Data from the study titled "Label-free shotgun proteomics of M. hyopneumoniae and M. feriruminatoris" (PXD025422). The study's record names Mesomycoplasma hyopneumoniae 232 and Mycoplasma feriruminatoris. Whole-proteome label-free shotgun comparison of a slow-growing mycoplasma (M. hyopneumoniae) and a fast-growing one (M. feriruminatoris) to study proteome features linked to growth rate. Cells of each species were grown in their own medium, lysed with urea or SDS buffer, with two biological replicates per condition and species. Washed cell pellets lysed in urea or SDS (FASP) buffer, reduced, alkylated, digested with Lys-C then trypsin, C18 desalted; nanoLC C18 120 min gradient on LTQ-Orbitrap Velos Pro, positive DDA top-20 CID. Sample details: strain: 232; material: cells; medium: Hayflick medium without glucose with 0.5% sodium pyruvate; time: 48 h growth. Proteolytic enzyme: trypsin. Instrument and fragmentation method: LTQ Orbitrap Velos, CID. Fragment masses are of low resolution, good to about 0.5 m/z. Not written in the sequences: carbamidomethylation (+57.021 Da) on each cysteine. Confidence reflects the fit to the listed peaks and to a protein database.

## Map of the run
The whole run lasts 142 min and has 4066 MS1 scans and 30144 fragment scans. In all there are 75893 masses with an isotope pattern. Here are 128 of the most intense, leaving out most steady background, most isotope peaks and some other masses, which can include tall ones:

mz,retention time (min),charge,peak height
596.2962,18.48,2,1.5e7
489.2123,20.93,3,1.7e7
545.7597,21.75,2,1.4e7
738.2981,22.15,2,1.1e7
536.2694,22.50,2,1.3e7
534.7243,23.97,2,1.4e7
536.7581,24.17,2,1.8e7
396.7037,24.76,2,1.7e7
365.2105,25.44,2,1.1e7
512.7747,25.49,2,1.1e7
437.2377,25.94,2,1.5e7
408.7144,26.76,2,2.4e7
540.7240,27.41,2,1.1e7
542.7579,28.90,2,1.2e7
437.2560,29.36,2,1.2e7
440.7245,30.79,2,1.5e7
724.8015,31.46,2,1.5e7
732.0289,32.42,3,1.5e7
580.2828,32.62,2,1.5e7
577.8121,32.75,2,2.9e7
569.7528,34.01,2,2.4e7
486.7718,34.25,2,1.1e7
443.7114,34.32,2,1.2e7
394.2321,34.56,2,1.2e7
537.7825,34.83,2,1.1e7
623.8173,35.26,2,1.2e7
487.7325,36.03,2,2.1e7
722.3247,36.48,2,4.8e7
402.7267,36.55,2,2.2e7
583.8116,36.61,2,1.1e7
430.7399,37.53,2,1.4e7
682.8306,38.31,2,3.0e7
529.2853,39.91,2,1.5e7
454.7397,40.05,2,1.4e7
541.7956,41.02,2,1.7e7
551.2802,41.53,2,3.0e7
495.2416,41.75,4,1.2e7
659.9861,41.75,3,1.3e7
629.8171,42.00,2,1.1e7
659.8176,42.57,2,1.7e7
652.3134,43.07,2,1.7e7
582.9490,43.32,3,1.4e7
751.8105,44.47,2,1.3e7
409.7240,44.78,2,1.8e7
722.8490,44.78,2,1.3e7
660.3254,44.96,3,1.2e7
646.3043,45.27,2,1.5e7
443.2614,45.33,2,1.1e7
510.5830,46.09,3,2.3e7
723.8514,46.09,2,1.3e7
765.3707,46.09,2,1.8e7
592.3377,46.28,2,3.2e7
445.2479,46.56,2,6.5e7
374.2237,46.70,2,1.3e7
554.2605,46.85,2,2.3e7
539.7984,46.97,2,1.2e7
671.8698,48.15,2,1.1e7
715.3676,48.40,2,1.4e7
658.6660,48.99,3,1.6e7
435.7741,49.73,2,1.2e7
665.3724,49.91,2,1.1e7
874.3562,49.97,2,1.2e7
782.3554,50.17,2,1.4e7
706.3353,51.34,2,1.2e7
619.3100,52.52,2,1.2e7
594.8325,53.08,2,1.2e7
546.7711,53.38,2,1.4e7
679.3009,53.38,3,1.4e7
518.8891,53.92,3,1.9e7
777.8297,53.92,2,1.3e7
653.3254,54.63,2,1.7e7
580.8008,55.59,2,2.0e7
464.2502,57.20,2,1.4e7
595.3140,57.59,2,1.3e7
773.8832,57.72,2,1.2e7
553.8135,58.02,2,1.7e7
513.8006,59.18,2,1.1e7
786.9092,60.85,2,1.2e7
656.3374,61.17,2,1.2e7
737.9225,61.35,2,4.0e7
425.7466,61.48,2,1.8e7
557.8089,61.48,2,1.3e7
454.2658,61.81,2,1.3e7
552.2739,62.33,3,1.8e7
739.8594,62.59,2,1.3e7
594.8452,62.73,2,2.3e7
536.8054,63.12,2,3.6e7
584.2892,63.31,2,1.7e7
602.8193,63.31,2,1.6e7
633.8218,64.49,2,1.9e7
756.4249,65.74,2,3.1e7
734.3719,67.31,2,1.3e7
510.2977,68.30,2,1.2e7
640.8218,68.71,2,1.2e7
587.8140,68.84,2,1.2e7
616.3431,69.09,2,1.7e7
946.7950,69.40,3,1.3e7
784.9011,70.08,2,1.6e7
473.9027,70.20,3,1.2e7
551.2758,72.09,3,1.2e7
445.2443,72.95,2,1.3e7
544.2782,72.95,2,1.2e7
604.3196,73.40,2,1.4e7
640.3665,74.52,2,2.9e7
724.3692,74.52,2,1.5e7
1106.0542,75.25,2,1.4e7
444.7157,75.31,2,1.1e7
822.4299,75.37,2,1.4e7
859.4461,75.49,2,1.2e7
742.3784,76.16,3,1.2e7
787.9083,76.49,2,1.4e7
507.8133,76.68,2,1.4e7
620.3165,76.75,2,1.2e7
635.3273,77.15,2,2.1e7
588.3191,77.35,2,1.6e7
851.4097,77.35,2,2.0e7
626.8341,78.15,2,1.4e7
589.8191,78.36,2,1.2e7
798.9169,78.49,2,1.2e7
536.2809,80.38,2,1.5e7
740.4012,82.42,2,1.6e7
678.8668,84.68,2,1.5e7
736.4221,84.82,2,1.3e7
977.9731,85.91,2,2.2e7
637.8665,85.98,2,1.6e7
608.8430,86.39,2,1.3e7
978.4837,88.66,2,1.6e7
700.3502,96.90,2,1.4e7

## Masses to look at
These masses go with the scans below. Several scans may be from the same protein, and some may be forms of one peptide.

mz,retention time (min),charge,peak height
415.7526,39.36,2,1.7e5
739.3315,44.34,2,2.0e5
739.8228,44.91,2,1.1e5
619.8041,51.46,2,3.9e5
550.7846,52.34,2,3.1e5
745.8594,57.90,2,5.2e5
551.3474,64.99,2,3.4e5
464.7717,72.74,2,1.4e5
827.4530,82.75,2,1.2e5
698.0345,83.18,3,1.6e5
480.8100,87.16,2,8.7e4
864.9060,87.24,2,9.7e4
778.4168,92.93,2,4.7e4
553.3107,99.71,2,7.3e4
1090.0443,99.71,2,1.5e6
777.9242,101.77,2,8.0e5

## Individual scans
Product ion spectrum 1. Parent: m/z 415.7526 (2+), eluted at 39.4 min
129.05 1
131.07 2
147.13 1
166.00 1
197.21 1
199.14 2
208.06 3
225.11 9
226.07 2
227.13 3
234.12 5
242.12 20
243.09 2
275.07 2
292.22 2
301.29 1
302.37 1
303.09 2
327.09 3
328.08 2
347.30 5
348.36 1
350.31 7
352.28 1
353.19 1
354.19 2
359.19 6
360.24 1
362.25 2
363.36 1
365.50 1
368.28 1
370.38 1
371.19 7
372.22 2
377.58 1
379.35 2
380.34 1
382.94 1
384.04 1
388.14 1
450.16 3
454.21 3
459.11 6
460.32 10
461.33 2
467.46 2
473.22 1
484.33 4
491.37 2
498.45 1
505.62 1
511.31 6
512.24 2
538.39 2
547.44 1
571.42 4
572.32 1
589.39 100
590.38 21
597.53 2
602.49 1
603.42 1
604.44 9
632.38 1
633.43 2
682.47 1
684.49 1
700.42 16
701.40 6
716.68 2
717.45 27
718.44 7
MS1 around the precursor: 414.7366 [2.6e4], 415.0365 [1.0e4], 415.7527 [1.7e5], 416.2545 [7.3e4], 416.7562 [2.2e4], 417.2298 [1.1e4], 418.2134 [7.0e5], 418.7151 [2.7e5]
Fragment assignments: {"y2 +SK": 234.12, "y3 +L": 347.30, "y4 +I": 460.32, "y5 +E": 589.39, "y6 +Q": 717.45, "y6^2": 359.19, "b2 +IQ": 242.12, "b3 +E": 371.19, "b4 +I": 484.33, "y5-18": 571.42, "y6-17": 700.42, "b2-17": 225.11, "b3-17": 354.19, "b3+i": 372.22, "y4+i": 461.33, "y5+i": 590.38, "y6-17+i": 701.40, "y6+i": 718.44}
Peptide call: IQEILSK (prob. 0.90)

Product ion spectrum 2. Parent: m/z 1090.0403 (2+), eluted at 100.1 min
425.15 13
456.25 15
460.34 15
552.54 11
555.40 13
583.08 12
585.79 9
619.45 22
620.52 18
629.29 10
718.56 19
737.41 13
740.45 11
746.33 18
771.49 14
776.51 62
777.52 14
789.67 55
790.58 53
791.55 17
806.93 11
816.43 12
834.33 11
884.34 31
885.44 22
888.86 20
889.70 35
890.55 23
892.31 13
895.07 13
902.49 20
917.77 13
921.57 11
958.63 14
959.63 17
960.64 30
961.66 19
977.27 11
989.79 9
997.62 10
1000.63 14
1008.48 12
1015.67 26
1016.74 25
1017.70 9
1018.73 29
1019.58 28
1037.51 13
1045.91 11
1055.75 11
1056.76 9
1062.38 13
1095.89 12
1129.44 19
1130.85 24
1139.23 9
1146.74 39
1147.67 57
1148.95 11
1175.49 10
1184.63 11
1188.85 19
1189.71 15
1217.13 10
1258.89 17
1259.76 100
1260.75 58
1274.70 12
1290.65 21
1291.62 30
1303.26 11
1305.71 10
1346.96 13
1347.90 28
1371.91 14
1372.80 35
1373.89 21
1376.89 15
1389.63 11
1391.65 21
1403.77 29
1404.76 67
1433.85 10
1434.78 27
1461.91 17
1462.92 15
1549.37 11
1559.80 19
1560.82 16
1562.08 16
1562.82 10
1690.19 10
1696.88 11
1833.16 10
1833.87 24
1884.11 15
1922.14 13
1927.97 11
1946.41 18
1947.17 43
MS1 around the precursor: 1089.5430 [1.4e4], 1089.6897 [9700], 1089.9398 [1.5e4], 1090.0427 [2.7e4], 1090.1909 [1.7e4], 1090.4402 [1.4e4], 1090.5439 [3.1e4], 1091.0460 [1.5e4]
Fragment assignments: {"y6": 619.45, "y7 +V": 718.56, "y8 +A": 789.67, "y10 +AV": 959.63, "y13 +ADL": 1258.89, "y14 +I": 1371.91, "b13": 1290.65, "b14 +V": 1389.63, "b16 +AV": 1559.80, "y8-18": 771.49, "b9-18": 902.49, "a9": 892.31, "b16+i": 1560.82}
Peptide call: SGESEDTTIADLAVAVSSGQIK via the M+1 peak (prob. 0.20); or SGESEDTTIADLAVAVSSGQ[+0.9840]IK (prob. 0.20)
Protein: Enolase (eno, Q601S2, Mesomycoplasma hyopneumoniae), if the peptide is right

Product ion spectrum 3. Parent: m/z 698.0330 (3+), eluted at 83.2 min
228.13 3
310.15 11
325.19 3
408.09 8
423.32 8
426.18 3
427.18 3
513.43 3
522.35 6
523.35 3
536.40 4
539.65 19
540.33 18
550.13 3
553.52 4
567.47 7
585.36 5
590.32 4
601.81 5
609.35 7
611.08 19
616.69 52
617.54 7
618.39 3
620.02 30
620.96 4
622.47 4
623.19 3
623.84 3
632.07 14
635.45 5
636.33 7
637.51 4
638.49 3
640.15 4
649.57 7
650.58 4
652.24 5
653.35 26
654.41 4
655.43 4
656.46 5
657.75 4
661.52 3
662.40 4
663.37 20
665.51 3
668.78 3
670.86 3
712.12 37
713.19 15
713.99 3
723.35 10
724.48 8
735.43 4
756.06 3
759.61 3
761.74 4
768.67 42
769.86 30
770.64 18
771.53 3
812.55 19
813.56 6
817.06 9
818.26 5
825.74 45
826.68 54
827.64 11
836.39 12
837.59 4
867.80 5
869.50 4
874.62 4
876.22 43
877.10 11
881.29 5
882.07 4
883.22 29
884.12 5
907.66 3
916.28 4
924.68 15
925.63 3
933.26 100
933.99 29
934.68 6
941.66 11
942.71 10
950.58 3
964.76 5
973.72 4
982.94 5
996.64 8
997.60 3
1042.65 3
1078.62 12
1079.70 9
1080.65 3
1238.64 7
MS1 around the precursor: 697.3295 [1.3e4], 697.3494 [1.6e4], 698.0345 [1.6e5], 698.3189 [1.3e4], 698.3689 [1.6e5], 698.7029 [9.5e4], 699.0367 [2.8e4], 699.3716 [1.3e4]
Fragment assignments: {"y2 +YK": 310.15, "y3 +L": 423.32, "y4 +L": 536.40, "y5 +L": 649.57, "y6 +Y": 812.55, "y7 +E": 941.66, "y8 +H": 1078.62, "y8^2": 539.65, "y9 +C": 1238.64, "y9^2": 620.02, "y11^2 +AL": 712.12, "y12^2 +L": 768.67, "y13^2 +N": 825.74, "y14^2 +T": 876.22, "y15^2 +N": 933.26, "b2 +QV": 228.13, "y9-18^2": 611.08, "b6-17": 653.35, "b7-18": 723.35, "b9-18": 996.64, "b11-18^2": 632.07, "b14-18^2": 826.68, "b15-18^2": 883.22, "b6-17+i": 654.41, "y6+i": 813.56, "b9-18+i": 997.60, "y8+i": 1079.70}
Peptide call: QVNTNLALCHEYLLLYK (prob. 0.99)
Protein: DNA methylase N-4/N-6 domain-containing protein (mhp400, Q600Q5, Mesomycoplasma hyopneumoniae)

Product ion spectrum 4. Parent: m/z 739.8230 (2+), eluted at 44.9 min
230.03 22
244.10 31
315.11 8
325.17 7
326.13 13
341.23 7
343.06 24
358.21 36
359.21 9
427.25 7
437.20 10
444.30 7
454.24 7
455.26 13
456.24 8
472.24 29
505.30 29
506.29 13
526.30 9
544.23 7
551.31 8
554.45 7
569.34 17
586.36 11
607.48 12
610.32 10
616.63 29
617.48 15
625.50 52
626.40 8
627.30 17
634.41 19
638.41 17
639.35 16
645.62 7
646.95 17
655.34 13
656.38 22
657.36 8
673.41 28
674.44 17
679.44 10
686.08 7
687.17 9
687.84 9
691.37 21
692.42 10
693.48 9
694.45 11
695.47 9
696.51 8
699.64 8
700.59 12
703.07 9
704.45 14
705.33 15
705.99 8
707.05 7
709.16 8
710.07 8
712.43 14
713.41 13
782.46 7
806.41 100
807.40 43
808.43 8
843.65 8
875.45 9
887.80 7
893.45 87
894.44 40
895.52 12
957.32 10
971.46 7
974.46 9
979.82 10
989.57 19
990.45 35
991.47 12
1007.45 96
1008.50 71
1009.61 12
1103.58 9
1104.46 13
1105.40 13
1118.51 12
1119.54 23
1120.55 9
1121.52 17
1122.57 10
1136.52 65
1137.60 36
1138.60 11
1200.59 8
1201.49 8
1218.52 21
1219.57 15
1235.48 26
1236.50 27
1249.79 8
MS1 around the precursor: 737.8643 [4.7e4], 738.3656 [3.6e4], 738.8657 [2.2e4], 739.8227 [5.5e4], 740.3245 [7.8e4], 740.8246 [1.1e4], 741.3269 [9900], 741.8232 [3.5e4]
Fragment assignments: {"y2 +PK": 244.10, "y3 +N": 358.21, "y4 +F": 505.30, "y5 +E": 634.41, "y6 +G": 691.37, "y7 +N[+0.9840]": 806.41, "y8 +S": 893.45, "y9 +N": 1007.45, "y10 +E": 1136.52, "y11^2 +L": 625.50, "b2 +DN": 230.03, "b3 +L": 343.06, "b4 +E": 472.24, "b5 +N": 586.36, "b9": 974.46, "b10 +F": 1121.52, "b11 +N": 1235.48, "y3-17": 341.23, "y8-18": 875.45, "y9-17": 990.45, "y10-18": 1118.51, "b3-18": 325.17, "b3-17": 326.13, "b4-18": 454.24, "b4-17": 455.26, "b6-18": 655.34, "b10-17": 1104.46, "b11-17": 1218.52, "a3": 315.11, "a4": 444.30, "y3+i": 359.21, "y4+i": 506.29, "y6+i": 692.42, "y7+i": 807.40, "y8+i": 894.44, "y9-17+i": 991.47, "y9+i": 1008.50, "b10+i": 1122.57, "y10+i": 1137.60, "b11-17+i": 1219.57}
Peptide call: DNLENSN[+0.9840]GEFNPK (prob. 0.98)
Protein: DNA methylase N-4/N-6 domain-containing protein (mhp400, Q600Q5, Mesomycoplasma hyopneumoniae)

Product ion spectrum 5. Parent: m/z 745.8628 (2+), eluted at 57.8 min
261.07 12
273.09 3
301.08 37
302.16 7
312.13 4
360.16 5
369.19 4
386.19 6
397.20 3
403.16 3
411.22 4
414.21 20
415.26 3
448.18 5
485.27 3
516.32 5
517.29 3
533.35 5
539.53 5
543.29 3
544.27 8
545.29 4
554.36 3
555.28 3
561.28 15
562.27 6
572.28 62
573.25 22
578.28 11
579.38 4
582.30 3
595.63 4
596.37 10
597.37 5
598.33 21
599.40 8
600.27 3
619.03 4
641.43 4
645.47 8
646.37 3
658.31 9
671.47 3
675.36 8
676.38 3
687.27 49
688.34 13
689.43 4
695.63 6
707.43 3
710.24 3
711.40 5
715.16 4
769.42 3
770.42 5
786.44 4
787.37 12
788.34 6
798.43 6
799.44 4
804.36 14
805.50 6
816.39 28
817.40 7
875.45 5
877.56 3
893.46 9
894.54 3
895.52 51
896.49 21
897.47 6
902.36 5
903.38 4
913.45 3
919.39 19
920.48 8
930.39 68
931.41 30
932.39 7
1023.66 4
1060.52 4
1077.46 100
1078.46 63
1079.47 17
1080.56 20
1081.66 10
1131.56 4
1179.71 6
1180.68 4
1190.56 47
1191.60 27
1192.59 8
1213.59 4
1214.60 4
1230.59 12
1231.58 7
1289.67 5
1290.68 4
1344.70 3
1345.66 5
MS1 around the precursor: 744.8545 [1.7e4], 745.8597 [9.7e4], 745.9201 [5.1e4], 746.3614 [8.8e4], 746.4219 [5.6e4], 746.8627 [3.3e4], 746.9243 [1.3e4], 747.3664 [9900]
Fragment assignments: {"y2 +NK": 261.07, "y3 +V": 360.16, "y5 +PD": 572.28, "y6 +D": 687.27, "y7 +E": 816.39, "y8 +N": 930.39, "y9 +F": 1077.46, "y10 +I": 1190.56, "y11 +V": 1289.67, "y11^2": 645.47, "b3 +SNV": 301.08, "b4 +I": 414.21, "b5 +F": 561.28, "b6 +N": 675.36, "b7 +E": 804.36, "b8 +D": 919.39, "b10 +PD": 1131.56, "b11 +V": 1230.59, "b12 +N": 1344.70, "y5-18": 554.36, "y7-18": 798.43, "y8-17": 913.45, "y9-17": 1060.52, "b4-17": 397.20, "b5-18": 543.29, "b5-17": 544.27, "b6-17": 658.31, "b7-18": 786.44, "b7-17": 787.37, "b8-17": 902.36, "b11-17": 1213.59, "a3": 273.09, "a4": 386.19, "a5": 533.35, "b4+i": 415.26, "b5+i": 562.27, "y5+i": 573.25, "b6+i": 676.38, "y6+i": 688.34, "b7-17+i": 788.34, "y7-18+i": 799.44, "b7+i": 805.50, "y7+i": 817.40, "b8+i": 920.48, "y8+i": 931.41, "y9+i": 1078.46, "y10+i": 1191.60, "b11+i": 1231.58, "y11+i": 1290.68}
Peptide call: SNVIFNEDPDVNK (prob. 0.99)
Protein: DNA methylase N-4/N-6 domain-containing protein (mhp400, Q600Q5, Mesomycoplasma hyopneumoniae)

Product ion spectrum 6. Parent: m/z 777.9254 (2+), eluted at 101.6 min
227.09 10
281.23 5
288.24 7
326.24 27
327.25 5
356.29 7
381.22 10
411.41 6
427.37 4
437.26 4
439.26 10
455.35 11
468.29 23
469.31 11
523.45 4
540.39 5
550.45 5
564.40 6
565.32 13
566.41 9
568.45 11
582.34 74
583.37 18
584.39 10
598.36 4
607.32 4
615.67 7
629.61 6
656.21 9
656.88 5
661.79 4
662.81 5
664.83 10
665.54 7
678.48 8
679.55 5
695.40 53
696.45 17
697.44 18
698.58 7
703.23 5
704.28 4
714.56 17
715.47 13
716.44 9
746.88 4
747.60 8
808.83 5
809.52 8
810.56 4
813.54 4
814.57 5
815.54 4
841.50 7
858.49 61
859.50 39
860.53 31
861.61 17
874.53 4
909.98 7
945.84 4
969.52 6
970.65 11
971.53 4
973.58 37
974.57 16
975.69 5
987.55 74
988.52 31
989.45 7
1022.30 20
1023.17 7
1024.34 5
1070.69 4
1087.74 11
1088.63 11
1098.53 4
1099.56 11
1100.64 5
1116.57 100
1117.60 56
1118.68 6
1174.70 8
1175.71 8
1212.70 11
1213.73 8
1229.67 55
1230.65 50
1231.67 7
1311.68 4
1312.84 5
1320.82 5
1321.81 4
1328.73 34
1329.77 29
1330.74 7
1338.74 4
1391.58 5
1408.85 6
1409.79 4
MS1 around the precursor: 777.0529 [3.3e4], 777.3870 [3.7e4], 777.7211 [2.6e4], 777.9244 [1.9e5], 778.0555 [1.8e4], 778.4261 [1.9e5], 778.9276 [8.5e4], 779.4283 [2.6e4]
Fragment assignments: {"y3 +YAK": 381.22, "y4 +S": 468.29, "y5 +N": 582.34, "y6 +L": 695.40, "y7 +Y": 858.49, "y8 +E": 987.55, "y9 +E": 1116.57, "y10 +I": 1229.67, "y11 +V": 1328.73, "y11^2": 664.83, "b2 +LL": 227.09, "b3 +V": 326.24, "b4 +I": 439.26, "b5 +E": 568.45, "b6 +E": 697.44, "b8 +YL": 973.58, "b9 +N": 1087.74, "b10 +S": 1174.70, "b12 +YA": 1408.85, "y5-18": 564.40, "y5-17": 565.32, "y6-17": 678.48, "y7-17": 841.50, "y8-18": 969.52, "y9-18": 1098.53, "y9-17": 1099.56, "y10-17": 1212.70, "y11-17": 1311.68, "b5-18": 550.45, "b9-17": 1070.69, "b11-17": 1320.82, "a4": 411.41, "a5": 540.39, "y5+i": 583.37, "y6+i": 696.45, "b6+i": 698.58, "y7+i": 859.50, "b8+i": 974.57, "y8+i": 988.52, "y9-17+i": 1100.64, "y9+i": 1117.60, "y10-17+i": 1213.73, "y10+i": 1230.65, "b11-17+i": 1321.81, "y11+i": 1329.77, "b12+i": 1409.79}
Peptide call: LLVIEEYLNSYAK (prob. 0.99)
Protein: Enolase (eno, Q601S2, Mesomycoplasma hyopneumoniae)

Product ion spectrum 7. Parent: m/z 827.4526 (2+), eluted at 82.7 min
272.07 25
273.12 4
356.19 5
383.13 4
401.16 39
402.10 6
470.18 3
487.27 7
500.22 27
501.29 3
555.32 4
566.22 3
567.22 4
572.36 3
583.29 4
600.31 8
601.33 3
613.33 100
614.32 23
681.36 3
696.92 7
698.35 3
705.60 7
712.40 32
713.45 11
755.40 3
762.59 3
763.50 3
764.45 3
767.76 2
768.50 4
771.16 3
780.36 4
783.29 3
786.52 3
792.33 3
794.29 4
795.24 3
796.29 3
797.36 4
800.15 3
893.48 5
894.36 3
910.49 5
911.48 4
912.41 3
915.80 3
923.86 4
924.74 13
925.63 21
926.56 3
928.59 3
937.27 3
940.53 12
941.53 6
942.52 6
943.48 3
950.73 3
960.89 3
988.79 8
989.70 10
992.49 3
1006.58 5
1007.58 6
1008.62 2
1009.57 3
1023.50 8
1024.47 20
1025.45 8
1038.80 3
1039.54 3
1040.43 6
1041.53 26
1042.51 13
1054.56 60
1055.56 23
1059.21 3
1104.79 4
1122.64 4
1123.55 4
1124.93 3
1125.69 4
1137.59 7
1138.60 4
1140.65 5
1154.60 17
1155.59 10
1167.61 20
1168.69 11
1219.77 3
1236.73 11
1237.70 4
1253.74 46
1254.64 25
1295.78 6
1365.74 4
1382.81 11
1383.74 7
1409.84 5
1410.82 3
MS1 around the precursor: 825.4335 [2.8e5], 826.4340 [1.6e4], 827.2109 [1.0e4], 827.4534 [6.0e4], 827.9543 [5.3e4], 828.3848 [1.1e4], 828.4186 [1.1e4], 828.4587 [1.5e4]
Fragment assignments: {"y2 +PR": 272.07, "y3 +E": 401.16, "y4 +V": 500.22, "y5 +I": 613.33, "y6 +V": 712.40, "y8 +DL": 940.53, "y9 +N": 1054.56, "y10 +I": 1167.61, "y11 +Q": 1295.78, "y12 +N": 1409.84, "b4": 487.27, "b5 +I": 600.31, "b8 +NDL": 942.52, "b9 +V": 1041.53, "b10 +I": 1154.60, "b11 +V": 1253.74, "b12 +E": 1382.81, "y3-18": 383.13, "b4-17": 470.18, "b5-17": 583.29, "b9-18": 1023.50, "b9-17": 1024.47, "b10-17": 1137.59, "b11-17": 1236.73, "b12-17": 1365.74, "a5": 572.36, "y3+i": 402.10, "y4+i": 501.29, "b5+i": 601.33, "y5+i": 614.32, "y6+i": 713.45, "y8+i": 941.53, "b8+i": 943.48, "b9-17+i": 1025.45, "b9+i": 1042.51, "y9+i": 1055.56, "b10-17+i": 1138.60, "b10+i": 1155.59, "y10+i": 1168.69, "b11-17+i": 1237.70, "b11+i": 1254.64, "b12+i": 1383.74, "y12+i": 1410.82}
Peptide call: IMNQINDLVIVEPR (prob. 0.99)
Protein: DNA methylase N-4/N-6 domain-containing protein (mhp400, Q600Q5, Mesomycoplasma hyopneumoniae)

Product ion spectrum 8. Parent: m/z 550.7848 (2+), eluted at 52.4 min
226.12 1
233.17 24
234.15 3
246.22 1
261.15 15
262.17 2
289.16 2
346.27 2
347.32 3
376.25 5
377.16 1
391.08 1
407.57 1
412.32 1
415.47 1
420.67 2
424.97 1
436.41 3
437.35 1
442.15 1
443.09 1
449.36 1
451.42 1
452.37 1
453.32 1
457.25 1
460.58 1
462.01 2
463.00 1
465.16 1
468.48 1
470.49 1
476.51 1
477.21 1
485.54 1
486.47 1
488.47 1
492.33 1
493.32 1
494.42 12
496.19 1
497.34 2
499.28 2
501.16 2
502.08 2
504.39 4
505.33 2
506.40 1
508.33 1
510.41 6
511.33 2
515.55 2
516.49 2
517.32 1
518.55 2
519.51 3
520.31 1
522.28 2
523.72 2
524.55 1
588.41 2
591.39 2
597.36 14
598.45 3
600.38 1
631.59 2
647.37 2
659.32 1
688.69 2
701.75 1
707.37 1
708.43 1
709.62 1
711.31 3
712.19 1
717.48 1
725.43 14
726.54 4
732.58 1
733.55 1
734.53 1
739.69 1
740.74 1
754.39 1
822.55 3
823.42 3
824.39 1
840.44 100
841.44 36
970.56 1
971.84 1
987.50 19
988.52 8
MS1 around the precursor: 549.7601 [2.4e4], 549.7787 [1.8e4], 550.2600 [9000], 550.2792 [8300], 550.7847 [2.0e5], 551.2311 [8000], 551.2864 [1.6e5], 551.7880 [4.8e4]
Fragment assignments: {"y3 +TVK": 347.32, "y4 +Y": 510.41, "y5 +S": 597.36, "y6 +Q": 725.43, "y7 +D": 840.44, "y8 +F": 987.50, "y8^2": 494.42, "b2 +IF": 261.15, "b3 +D": 376.25, "b4 +Q": 504.39, "y7-18": 822.55, "a2": 233.17, "b3+i": 377.16, "y4+i": 511.33, "y5+i": 598.45, "y6+i": 726.54, "y7+i": 841.44, "y8+i": 988.52}
Peptide call: IFDQSYTVK (prob. 0.99)
Protein: DNA methylase N-4/N-6 domain-containing protein (mhp400, Q600Q5, Mesomycoplasma hyopneumoniae)

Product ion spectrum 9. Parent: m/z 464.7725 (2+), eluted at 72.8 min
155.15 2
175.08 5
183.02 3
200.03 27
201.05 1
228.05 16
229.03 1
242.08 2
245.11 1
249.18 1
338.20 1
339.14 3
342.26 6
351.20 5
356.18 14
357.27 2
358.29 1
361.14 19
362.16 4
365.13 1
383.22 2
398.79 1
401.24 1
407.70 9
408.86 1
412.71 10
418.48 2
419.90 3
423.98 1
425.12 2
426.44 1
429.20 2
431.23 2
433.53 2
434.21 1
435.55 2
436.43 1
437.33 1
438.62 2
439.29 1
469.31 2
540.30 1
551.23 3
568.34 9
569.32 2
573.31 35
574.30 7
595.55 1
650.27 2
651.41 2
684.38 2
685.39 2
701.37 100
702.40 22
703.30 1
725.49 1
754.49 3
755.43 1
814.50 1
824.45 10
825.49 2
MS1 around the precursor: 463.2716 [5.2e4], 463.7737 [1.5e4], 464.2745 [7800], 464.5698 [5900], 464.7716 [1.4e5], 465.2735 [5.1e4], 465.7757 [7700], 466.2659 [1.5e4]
Fragment assignments: {"y1 +R": 175.08, "y2 +W": 361.14, "y4 +LV": 573.31, "y5 +Q": 701.37, "y5^2": 351.20, "y6^2 +I": 407.70, "b2 +NI": 228.05, "b3 +Q": 356.18, "b4 +L": 469.31, "b5 +V": 568.34, "b6 +W": 754.49, "y5-17": 684.38, "b3-17": 339.14, "b5-17": 551.23, "a2": 200.03, "b3+i": 357.27, "y2+i": 362.16, "b5+i": 569.32, "y4+i": 574.30, "y5+i": 702.40, "b6+i": 755.43}
Peptide call: NIQLVWR (prob. 0.99)
Protein: DNA methylase N-4/N-6 domain-containing protein (mhp400, Q600Q5, Mesomycoplasma hyopneumoniae)

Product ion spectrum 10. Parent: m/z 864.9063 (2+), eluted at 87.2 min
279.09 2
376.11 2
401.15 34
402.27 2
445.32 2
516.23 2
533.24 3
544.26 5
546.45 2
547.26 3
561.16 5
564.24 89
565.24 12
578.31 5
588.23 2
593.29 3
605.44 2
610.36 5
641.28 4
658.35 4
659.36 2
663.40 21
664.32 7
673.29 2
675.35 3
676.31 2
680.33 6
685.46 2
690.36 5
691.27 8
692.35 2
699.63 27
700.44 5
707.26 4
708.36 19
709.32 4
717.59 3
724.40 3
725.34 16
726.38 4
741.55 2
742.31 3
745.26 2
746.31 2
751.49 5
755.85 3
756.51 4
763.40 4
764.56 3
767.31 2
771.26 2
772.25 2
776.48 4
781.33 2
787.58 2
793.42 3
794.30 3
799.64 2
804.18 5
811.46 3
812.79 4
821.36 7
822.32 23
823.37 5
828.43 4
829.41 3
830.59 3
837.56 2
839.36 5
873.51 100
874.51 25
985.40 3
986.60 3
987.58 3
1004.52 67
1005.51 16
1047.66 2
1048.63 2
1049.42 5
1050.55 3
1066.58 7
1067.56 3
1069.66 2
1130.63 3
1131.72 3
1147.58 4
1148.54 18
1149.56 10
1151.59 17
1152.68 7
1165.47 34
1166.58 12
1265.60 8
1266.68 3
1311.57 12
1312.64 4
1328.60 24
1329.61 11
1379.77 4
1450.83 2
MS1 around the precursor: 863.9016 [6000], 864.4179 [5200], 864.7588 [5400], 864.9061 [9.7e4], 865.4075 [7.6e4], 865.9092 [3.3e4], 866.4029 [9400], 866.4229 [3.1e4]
Fragment assignments: {"y3 +PER": 401.15, "y4 +Y": 564.24, "y5 +V": 663.40, "y6 +I": 776.48, "y7 +P": 873.51, "y8 +M": 1004.52, "y9 +F": 1151.59, "y10 +N": 1265.60, "y11 +N": 1379.77, "y11^2": 690.36, "b2 +DY": 279.09, "b5 +ANN": 578.31, "b6 +F": 725.34, "b9 +MPI": 1066.58, "b10 +V": 1165.47, "b11 +Y": 1328.60, "y4-17": 547.26, "y8-18": 986.60, "b5-17": 561.16, "b6-18": 707.26, "b6-17": 708.36, "b7-17": 839.36, "b9-17": 1049.42, "b10-18": 1147.58, "b10-17": 1148.54, "b11-17": 1311.57, "y3+i": 402.27, "y4+i": 565.24, "y5+i": 664.32, "b6-17+i": 709.32, "b6+i": 726.38, "y7+i": 874.51, "y8+i": 1005.51, "b9-17+i": 1050.55, "b9+i": 1067.56, "b10-17+i": 1149.56, "y9+i": 1152.68, "b10+i": 1166.58, "y10+i": 1266.68, "b11-17+i": 1312.64, "b11+i": 1329.61}
Peptide call: DYANNFMPIVYPER (prob. 0.99)
Protein: DNA methylase N-4/N-6 domain-containing protein (mhp400, Q600Q5, Mesomycoplasma hyopneumoniae)

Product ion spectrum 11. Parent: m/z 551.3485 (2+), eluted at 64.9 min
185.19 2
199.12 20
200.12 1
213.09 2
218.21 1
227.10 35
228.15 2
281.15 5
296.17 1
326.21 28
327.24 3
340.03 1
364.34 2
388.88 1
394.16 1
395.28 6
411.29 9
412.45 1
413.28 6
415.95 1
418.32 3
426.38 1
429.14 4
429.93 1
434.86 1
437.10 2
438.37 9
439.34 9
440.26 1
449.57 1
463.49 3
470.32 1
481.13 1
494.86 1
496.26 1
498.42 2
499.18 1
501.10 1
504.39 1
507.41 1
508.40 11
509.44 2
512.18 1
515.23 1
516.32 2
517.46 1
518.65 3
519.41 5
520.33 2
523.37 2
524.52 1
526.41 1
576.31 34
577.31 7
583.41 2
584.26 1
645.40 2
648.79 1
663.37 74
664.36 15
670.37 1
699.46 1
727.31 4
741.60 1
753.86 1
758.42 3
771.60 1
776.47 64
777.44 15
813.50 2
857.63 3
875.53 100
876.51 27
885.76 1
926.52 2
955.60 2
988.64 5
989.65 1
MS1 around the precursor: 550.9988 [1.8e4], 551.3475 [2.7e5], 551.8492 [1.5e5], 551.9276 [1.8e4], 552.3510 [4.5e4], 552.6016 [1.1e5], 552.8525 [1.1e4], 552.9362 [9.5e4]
Fragment assignments: {"y4": 418.32, "y5 +T": 519.41, "y6 +G": 576.31, "y7 +S": 663.37, "y8 +I": 776.47, "y9 +V": 875.53, "y9^2": 438.37, "y10 +L": 988.64, "b2 +IL": 227.10, "b3 +V": 326.21, "b4 +I": 439.34, "y8-18": 758.42, "y9-18": 857.63, "b5-18": 508.40, "a2": 199.12, "a4": 411.29, "a5": 498.42, "b4+i": 440.26, "b5-18+i": 509.44, "y5+i": 520.33, "y6+i": 577.31, "y7+i": 664.36, "y8+i": 777.44, "y9+i": 876.51, "y10+i": 989.65}
Peptide call: ILVISGTSLAK (prob. 0.99)
Protein: 5-dehydro-2-deoxygluconokinase (iolC, Q601P9, Mesomycoplasma hyopneumoniae)

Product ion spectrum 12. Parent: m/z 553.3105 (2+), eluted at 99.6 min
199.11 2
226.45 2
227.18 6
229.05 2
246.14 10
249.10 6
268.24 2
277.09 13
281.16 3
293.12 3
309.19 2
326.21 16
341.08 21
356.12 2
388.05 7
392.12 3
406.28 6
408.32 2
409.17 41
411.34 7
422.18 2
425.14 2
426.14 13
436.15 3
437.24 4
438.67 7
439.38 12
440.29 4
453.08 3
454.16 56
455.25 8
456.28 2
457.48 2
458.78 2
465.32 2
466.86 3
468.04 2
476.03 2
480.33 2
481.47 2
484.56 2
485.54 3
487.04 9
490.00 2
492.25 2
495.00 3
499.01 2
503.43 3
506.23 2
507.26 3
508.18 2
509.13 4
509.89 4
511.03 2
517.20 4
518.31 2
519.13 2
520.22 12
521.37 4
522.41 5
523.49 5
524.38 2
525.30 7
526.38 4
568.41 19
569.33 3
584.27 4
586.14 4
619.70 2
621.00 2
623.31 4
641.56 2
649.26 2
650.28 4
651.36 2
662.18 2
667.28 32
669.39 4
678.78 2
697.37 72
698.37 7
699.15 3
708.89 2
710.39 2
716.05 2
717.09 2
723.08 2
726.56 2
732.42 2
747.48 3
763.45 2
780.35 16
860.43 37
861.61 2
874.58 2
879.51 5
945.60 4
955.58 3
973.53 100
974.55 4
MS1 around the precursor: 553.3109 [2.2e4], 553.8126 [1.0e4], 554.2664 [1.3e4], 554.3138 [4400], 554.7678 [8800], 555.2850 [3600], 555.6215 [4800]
Against scan 6, the neutral mass is about 449.23 Da lighter. Recurring here: scan 6's b2, b3, b4, b5, b6 and b8. Moved by the same mass: scan 6's y6 to 246.14 (y2 here), y7 to 409.17 (y3 here), y9 to 667.28 (y5 here), y10 to 780.35 (y6 here), y11 to 879.51 (y7 here).
Fragment assignments: {"y2 +LN": 246.14, "y3 +Y": 409.17, "y5 +EE": 667.28, "y6 +I": 780.35, "y7 +V": 879.51, "b2 +LL": 227.18, "b3 +V": 326.21, "b4 +I": 439.38, "b5 +E": 568.41, "b6 +E": 697.37, "b7 +Y": 860.43, "b8 +L": 973.53, "y2-17": 229.05, "y3-17": 392.12, "y4-18": 520.22, "y5-18": 649.26, "y5-17": 650.28, "b8-18": 955.58, "a2": 199.11, "b4+i": 440.29, "y4-18+i": 521.37, "b5+i": 569.33, "y5-17+i": 651.36, "b6+i": 698.37, "b7+i": 861.61}
Peptide call: LLVIEEYLN (prob. 0.99)
Protein: Enolase (eno, Q601S2, Mesomycoplasma hyopneumoniae)

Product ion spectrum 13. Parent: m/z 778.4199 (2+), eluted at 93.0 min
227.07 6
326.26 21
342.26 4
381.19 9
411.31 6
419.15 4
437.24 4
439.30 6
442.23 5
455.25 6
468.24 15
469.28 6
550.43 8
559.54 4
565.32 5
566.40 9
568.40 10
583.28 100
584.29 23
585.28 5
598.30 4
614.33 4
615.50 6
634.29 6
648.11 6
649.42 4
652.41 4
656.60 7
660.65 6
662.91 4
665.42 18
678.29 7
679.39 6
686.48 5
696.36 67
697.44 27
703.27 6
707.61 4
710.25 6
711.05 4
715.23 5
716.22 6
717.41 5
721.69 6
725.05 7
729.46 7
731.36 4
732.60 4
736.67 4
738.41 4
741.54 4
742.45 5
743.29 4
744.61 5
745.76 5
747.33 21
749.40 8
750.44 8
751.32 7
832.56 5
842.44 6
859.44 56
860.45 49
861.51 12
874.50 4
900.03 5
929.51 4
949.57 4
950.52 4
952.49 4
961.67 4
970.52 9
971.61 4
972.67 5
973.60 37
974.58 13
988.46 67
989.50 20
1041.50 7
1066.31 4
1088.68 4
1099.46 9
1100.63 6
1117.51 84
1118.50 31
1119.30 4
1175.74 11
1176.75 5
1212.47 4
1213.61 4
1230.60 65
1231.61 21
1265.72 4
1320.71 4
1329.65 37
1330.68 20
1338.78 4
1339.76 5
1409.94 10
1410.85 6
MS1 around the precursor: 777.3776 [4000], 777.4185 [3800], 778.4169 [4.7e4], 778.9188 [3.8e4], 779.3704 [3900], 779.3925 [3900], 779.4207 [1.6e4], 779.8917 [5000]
Against scan 6, the neutral mass is about 0.99 Da heavier. Shared peaks include that scan's b3, b4, b5, b6, b8, y3 and y4.
Fragment assignments: {"y3 +YAK": 381.19, "y4 +S": 468.24, "y5 +N[+0.9840]": 583.28, "y6 +L": 696.36, "y7 +Y": 859.44, "y8 +E": 988.46, "y9 +E": 1117.51, "y10 +I": 1230.60, "y11 +V": 1329.65, "y11^2": 665.42, "b3 +LLV": 326.26, "b4 +I": 439.30, "b5 +E": 568.40, "b6 +E": 697.44, "b8 +YL": 973.60, "b9 +N[+0.9840]": 1088.68, "b10 +S": 1175.74, "b11 +Y": 1338.78, "y5-18": 565.32, "y6-18": 678.29, "y8-18": 970.52, "y9-18": 1099.46, "y10-17": 1213.61, "b11-18": 1320.71, "a4": 411.31, "y4+i": 469.28, "y5+i": 584.29, "y8-18+i": 971.61, "b8+i": 974.58, "y8+i": 989.50, "y9-18+i": 1100.63, "y9+i": 1118.50, "b10+i": 1176.75, "y10+i": 1231.61, "y11+i": 1330.68}
Peptide call: LLVIEEYLN[+0.9840]SYAK (prob. 0.99)
Protein: Enolase (eno, Q601S2, Mesomycoplasma hyopneumoniae)

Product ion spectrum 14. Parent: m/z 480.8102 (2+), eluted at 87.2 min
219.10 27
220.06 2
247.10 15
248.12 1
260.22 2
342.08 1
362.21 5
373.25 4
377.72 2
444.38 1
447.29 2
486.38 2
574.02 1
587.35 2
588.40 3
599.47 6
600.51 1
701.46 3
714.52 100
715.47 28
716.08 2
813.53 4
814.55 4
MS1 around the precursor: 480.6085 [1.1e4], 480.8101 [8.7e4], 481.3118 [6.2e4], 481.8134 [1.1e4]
Fragment assignments: {"y2 +IK": 260.22, "y3 +I": 373.25, "y4 +I": 486.38, "y5 +L": 599.47, "y6 +D": 714.52, "y7 +V": 813.53, "b2 +FV": 247.10, "b3 +D": 362.21, "b5 +LI": 588.40, "b6 +I": 701.46, "b7 +I": 814.55, "a2": 219.10, "a4": 447.29, "y5+i": 600.51, "y6+i": 715.47}
Peptide call: FVDLIIIK (prob. 0.99)
Protein: 5-dehydro-2-deoxygluconokinase (iolC, Q601P9, Mesomycoplasma hyopneumoniae)

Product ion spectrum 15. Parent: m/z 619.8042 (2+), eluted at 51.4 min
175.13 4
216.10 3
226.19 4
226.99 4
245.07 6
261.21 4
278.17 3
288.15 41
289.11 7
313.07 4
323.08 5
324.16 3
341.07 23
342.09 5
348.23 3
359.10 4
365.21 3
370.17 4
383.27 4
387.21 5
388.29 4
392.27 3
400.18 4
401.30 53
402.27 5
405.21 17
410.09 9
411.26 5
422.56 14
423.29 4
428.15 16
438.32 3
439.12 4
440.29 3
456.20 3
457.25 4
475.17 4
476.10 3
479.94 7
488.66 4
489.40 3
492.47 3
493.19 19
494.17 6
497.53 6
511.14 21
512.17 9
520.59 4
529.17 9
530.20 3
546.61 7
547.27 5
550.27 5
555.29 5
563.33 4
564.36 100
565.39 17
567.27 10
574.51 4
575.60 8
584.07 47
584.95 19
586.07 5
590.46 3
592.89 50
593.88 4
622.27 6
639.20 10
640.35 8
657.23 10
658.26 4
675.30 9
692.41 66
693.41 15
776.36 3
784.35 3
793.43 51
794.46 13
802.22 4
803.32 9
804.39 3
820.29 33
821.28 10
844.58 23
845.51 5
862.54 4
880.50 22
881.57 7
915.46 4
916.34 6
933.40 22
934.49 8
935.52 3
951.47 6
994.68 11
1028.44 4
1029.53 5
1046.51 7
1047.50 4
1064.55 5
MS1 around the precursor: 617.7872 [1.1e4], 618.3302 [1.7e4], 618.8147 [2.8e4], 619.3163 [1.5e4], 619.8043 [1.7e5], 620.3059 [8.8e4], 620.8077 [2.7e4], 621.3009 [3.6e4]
Fragment assignments: {"y1 +R": 175.13, "y2 +L": 288.15, "y3 +I": 401.30, "y4 +Y": 564.36, "y5 +Q": 692.41, "y6 +T": 793.43, "y7 +S": 880.50, "y8 +N": 994.68, "b2 +ED": 245.07, "b3 +N": 359.10, "b6 +STQ": 675.30, "b8 +YI": 951.47, "b9 +L": 1064.55, "y3-18": 383.27, "y7-18": 862.54, "b3-18": 341.07, "b4-18": 428.15, "b5-18": 529.17, "b6-18": 657.23, "b7-18": 820.29, "b8-18": 933.40, "b9-18": 1046.51, "y3+i": 402.27, "y4+i": 565.39, "y5+i": 693.41, "y6+i": 794.46, "y7+i": 881.57, "b8-18+i": 934.49}
Peptide call: EDNSTQYILR (prob. 0.99)
Protein: DNA methylase N-4/N-6 domain-containing protein (mhp400, Q600Q5, Mesomycoplasma hyopneumoniae)

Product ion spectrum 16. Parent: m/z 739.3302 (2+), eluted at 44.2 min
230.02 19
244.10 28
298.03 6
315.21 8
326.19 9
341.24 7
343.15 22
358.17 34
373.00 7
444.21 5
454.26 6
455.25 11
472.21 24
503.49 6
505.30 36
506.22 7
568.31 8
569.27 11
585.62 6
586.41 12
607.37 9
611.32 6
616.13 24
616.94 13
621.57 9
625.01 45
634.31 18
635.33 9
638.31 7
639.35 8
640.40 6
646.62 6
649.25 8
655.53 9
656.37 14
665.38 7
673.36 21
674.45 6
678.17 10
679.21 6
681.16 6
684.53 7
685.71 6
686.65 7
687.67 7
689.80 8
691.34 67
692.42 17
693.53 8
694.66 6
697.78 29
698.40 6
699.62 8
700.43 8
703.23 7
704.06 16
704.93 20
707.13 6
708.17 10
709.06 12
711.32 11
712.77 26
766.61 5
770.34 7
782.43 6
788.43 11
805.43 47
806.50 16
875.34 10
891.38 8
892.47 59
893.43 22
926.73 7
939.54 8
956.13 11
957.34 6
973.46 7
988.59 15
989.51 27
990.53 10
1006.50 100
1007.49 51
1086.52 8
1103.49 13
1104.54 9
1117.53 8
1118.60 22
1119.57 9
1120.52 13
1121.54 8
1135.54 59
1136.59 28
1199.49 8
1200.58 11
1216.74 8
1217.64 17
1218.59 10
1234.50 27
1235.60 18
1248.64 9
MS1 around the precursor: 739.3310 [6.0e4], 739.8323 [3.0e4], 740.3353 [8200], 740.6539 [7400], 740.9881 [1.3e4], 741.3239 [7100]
Compared with scan 4, this peptide measures about 0.99 Da lighter. The peaks in common include that scan's b3, b4, y2, y3, y4, y5, y6 and y11^2.
Fragment assignments: {"y2 +PK": 244.10, "y3 +N": 358.17, "y4 +F": 505.30, "y5 +E": 634.31, "y6 +G": 691.34, "y7 +N": 805.43, "y8 +S": 892.47, "y9 +N": 1006.50, "y10 +E": 1135.54, "y11 +L": 1248.64, "y11^2": 625.01, "b2 +DN": 230.02, "b3 +L": 343.15, "b4 +E": 472.21, "b9": 973.46, "b10 +F": 1120.52, "b11 +N": 1234.50, "y3-17": 341.24, "y10-18": 1117.53, "b3-17": 326.19, "b4-18": 454.26, "b4-17": 455.25, "b5-17": 569.27, "b7-17": 770.34, "b10-17": 1103.49, "a3": 315.21, "a4": 444.21, "b6 or y6-18": 673.36, "y4+i": 506.22, "y5+i": 635.33, "y6+i": 692.42, "y7+i": 806.50, "y8+i": 893.43, "y9+i": 1007.49, "b10-17+i": 1104.54, "b10+i": 1121.54, "y10+i": 1136.59, "b11+i": 1235.60}
Peptide call: DNLENSNGEFNPK (prob. 0.99)
Protein: DNA methylase N-4/N-6 domain-containing protein (mhp400, Q600Q5, Mesomycoplasma hyopneumoniae)

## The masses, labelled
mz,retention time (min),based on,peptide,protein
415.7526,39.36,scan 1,IQEILSK,-
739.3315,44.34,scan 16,DNLENSNGEFNPK,mhp400
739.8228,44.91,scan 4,DNLENSN[+0.9840]GEFNPK,mhp400
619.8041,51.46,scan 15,EDNSTQYILR,mhp400
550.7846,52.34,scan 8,IFDQSYTVK,mhp400
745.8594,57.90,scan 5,SNVIFNEDPDVNK,mhp400
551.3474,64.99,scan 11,ILVISGTSLAK,iolC
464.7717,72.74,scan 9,NIQLVWR,mhp400
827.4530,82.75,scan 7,IMNQINDLVIVEPR,mhp400
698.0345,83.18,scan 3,QVNTNLALCHEYLLLYK,mhp400
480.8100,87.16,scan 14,FVDLIIIK,iolC
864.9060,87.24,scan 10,DYANNFMPIVYPER,mhp400
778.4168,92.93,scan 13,LLVIEEYLN[+0.9840]SYAK,eno
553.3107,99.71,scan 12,LLVIEEYLN,eno
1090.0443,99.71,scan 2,SGESEDTTIADLAVAVSSGQIK via the M+1 peak (only a guess),"eno, if the peptide is right"
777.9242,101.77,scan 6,LLVIEEYLNSYAK,eno

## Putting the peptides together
- Scans 3, 4, 5, 7, 8, 9, 10, 15 and 16: 8 peptides of DNA methylase N-4/N-6 domain-containing protein (mhp400, Q600Q5, Mesomycoplasma hyopneumoniae). These scans cover residues 57-73, 85-111, 122-144, 189-195, 201-214 and 227-235 of its 420 residues.
- Scans 6, 12 and 13: 2 peptides of Enolase (eno, Q601S2, Mesomycoplasma hyopneumoniae). These scans cover residues 426-438 of its 452 residues. Scan 2 may belong here too.
- Scans 11 and 14: 2 peptides of 5-dehydro-2-deoxygluconokinase (iolC, Q601P9, Mesomycoplasma hyopneumoniae). These scans cover residues 133-143 and 228-235 of its 338 residues.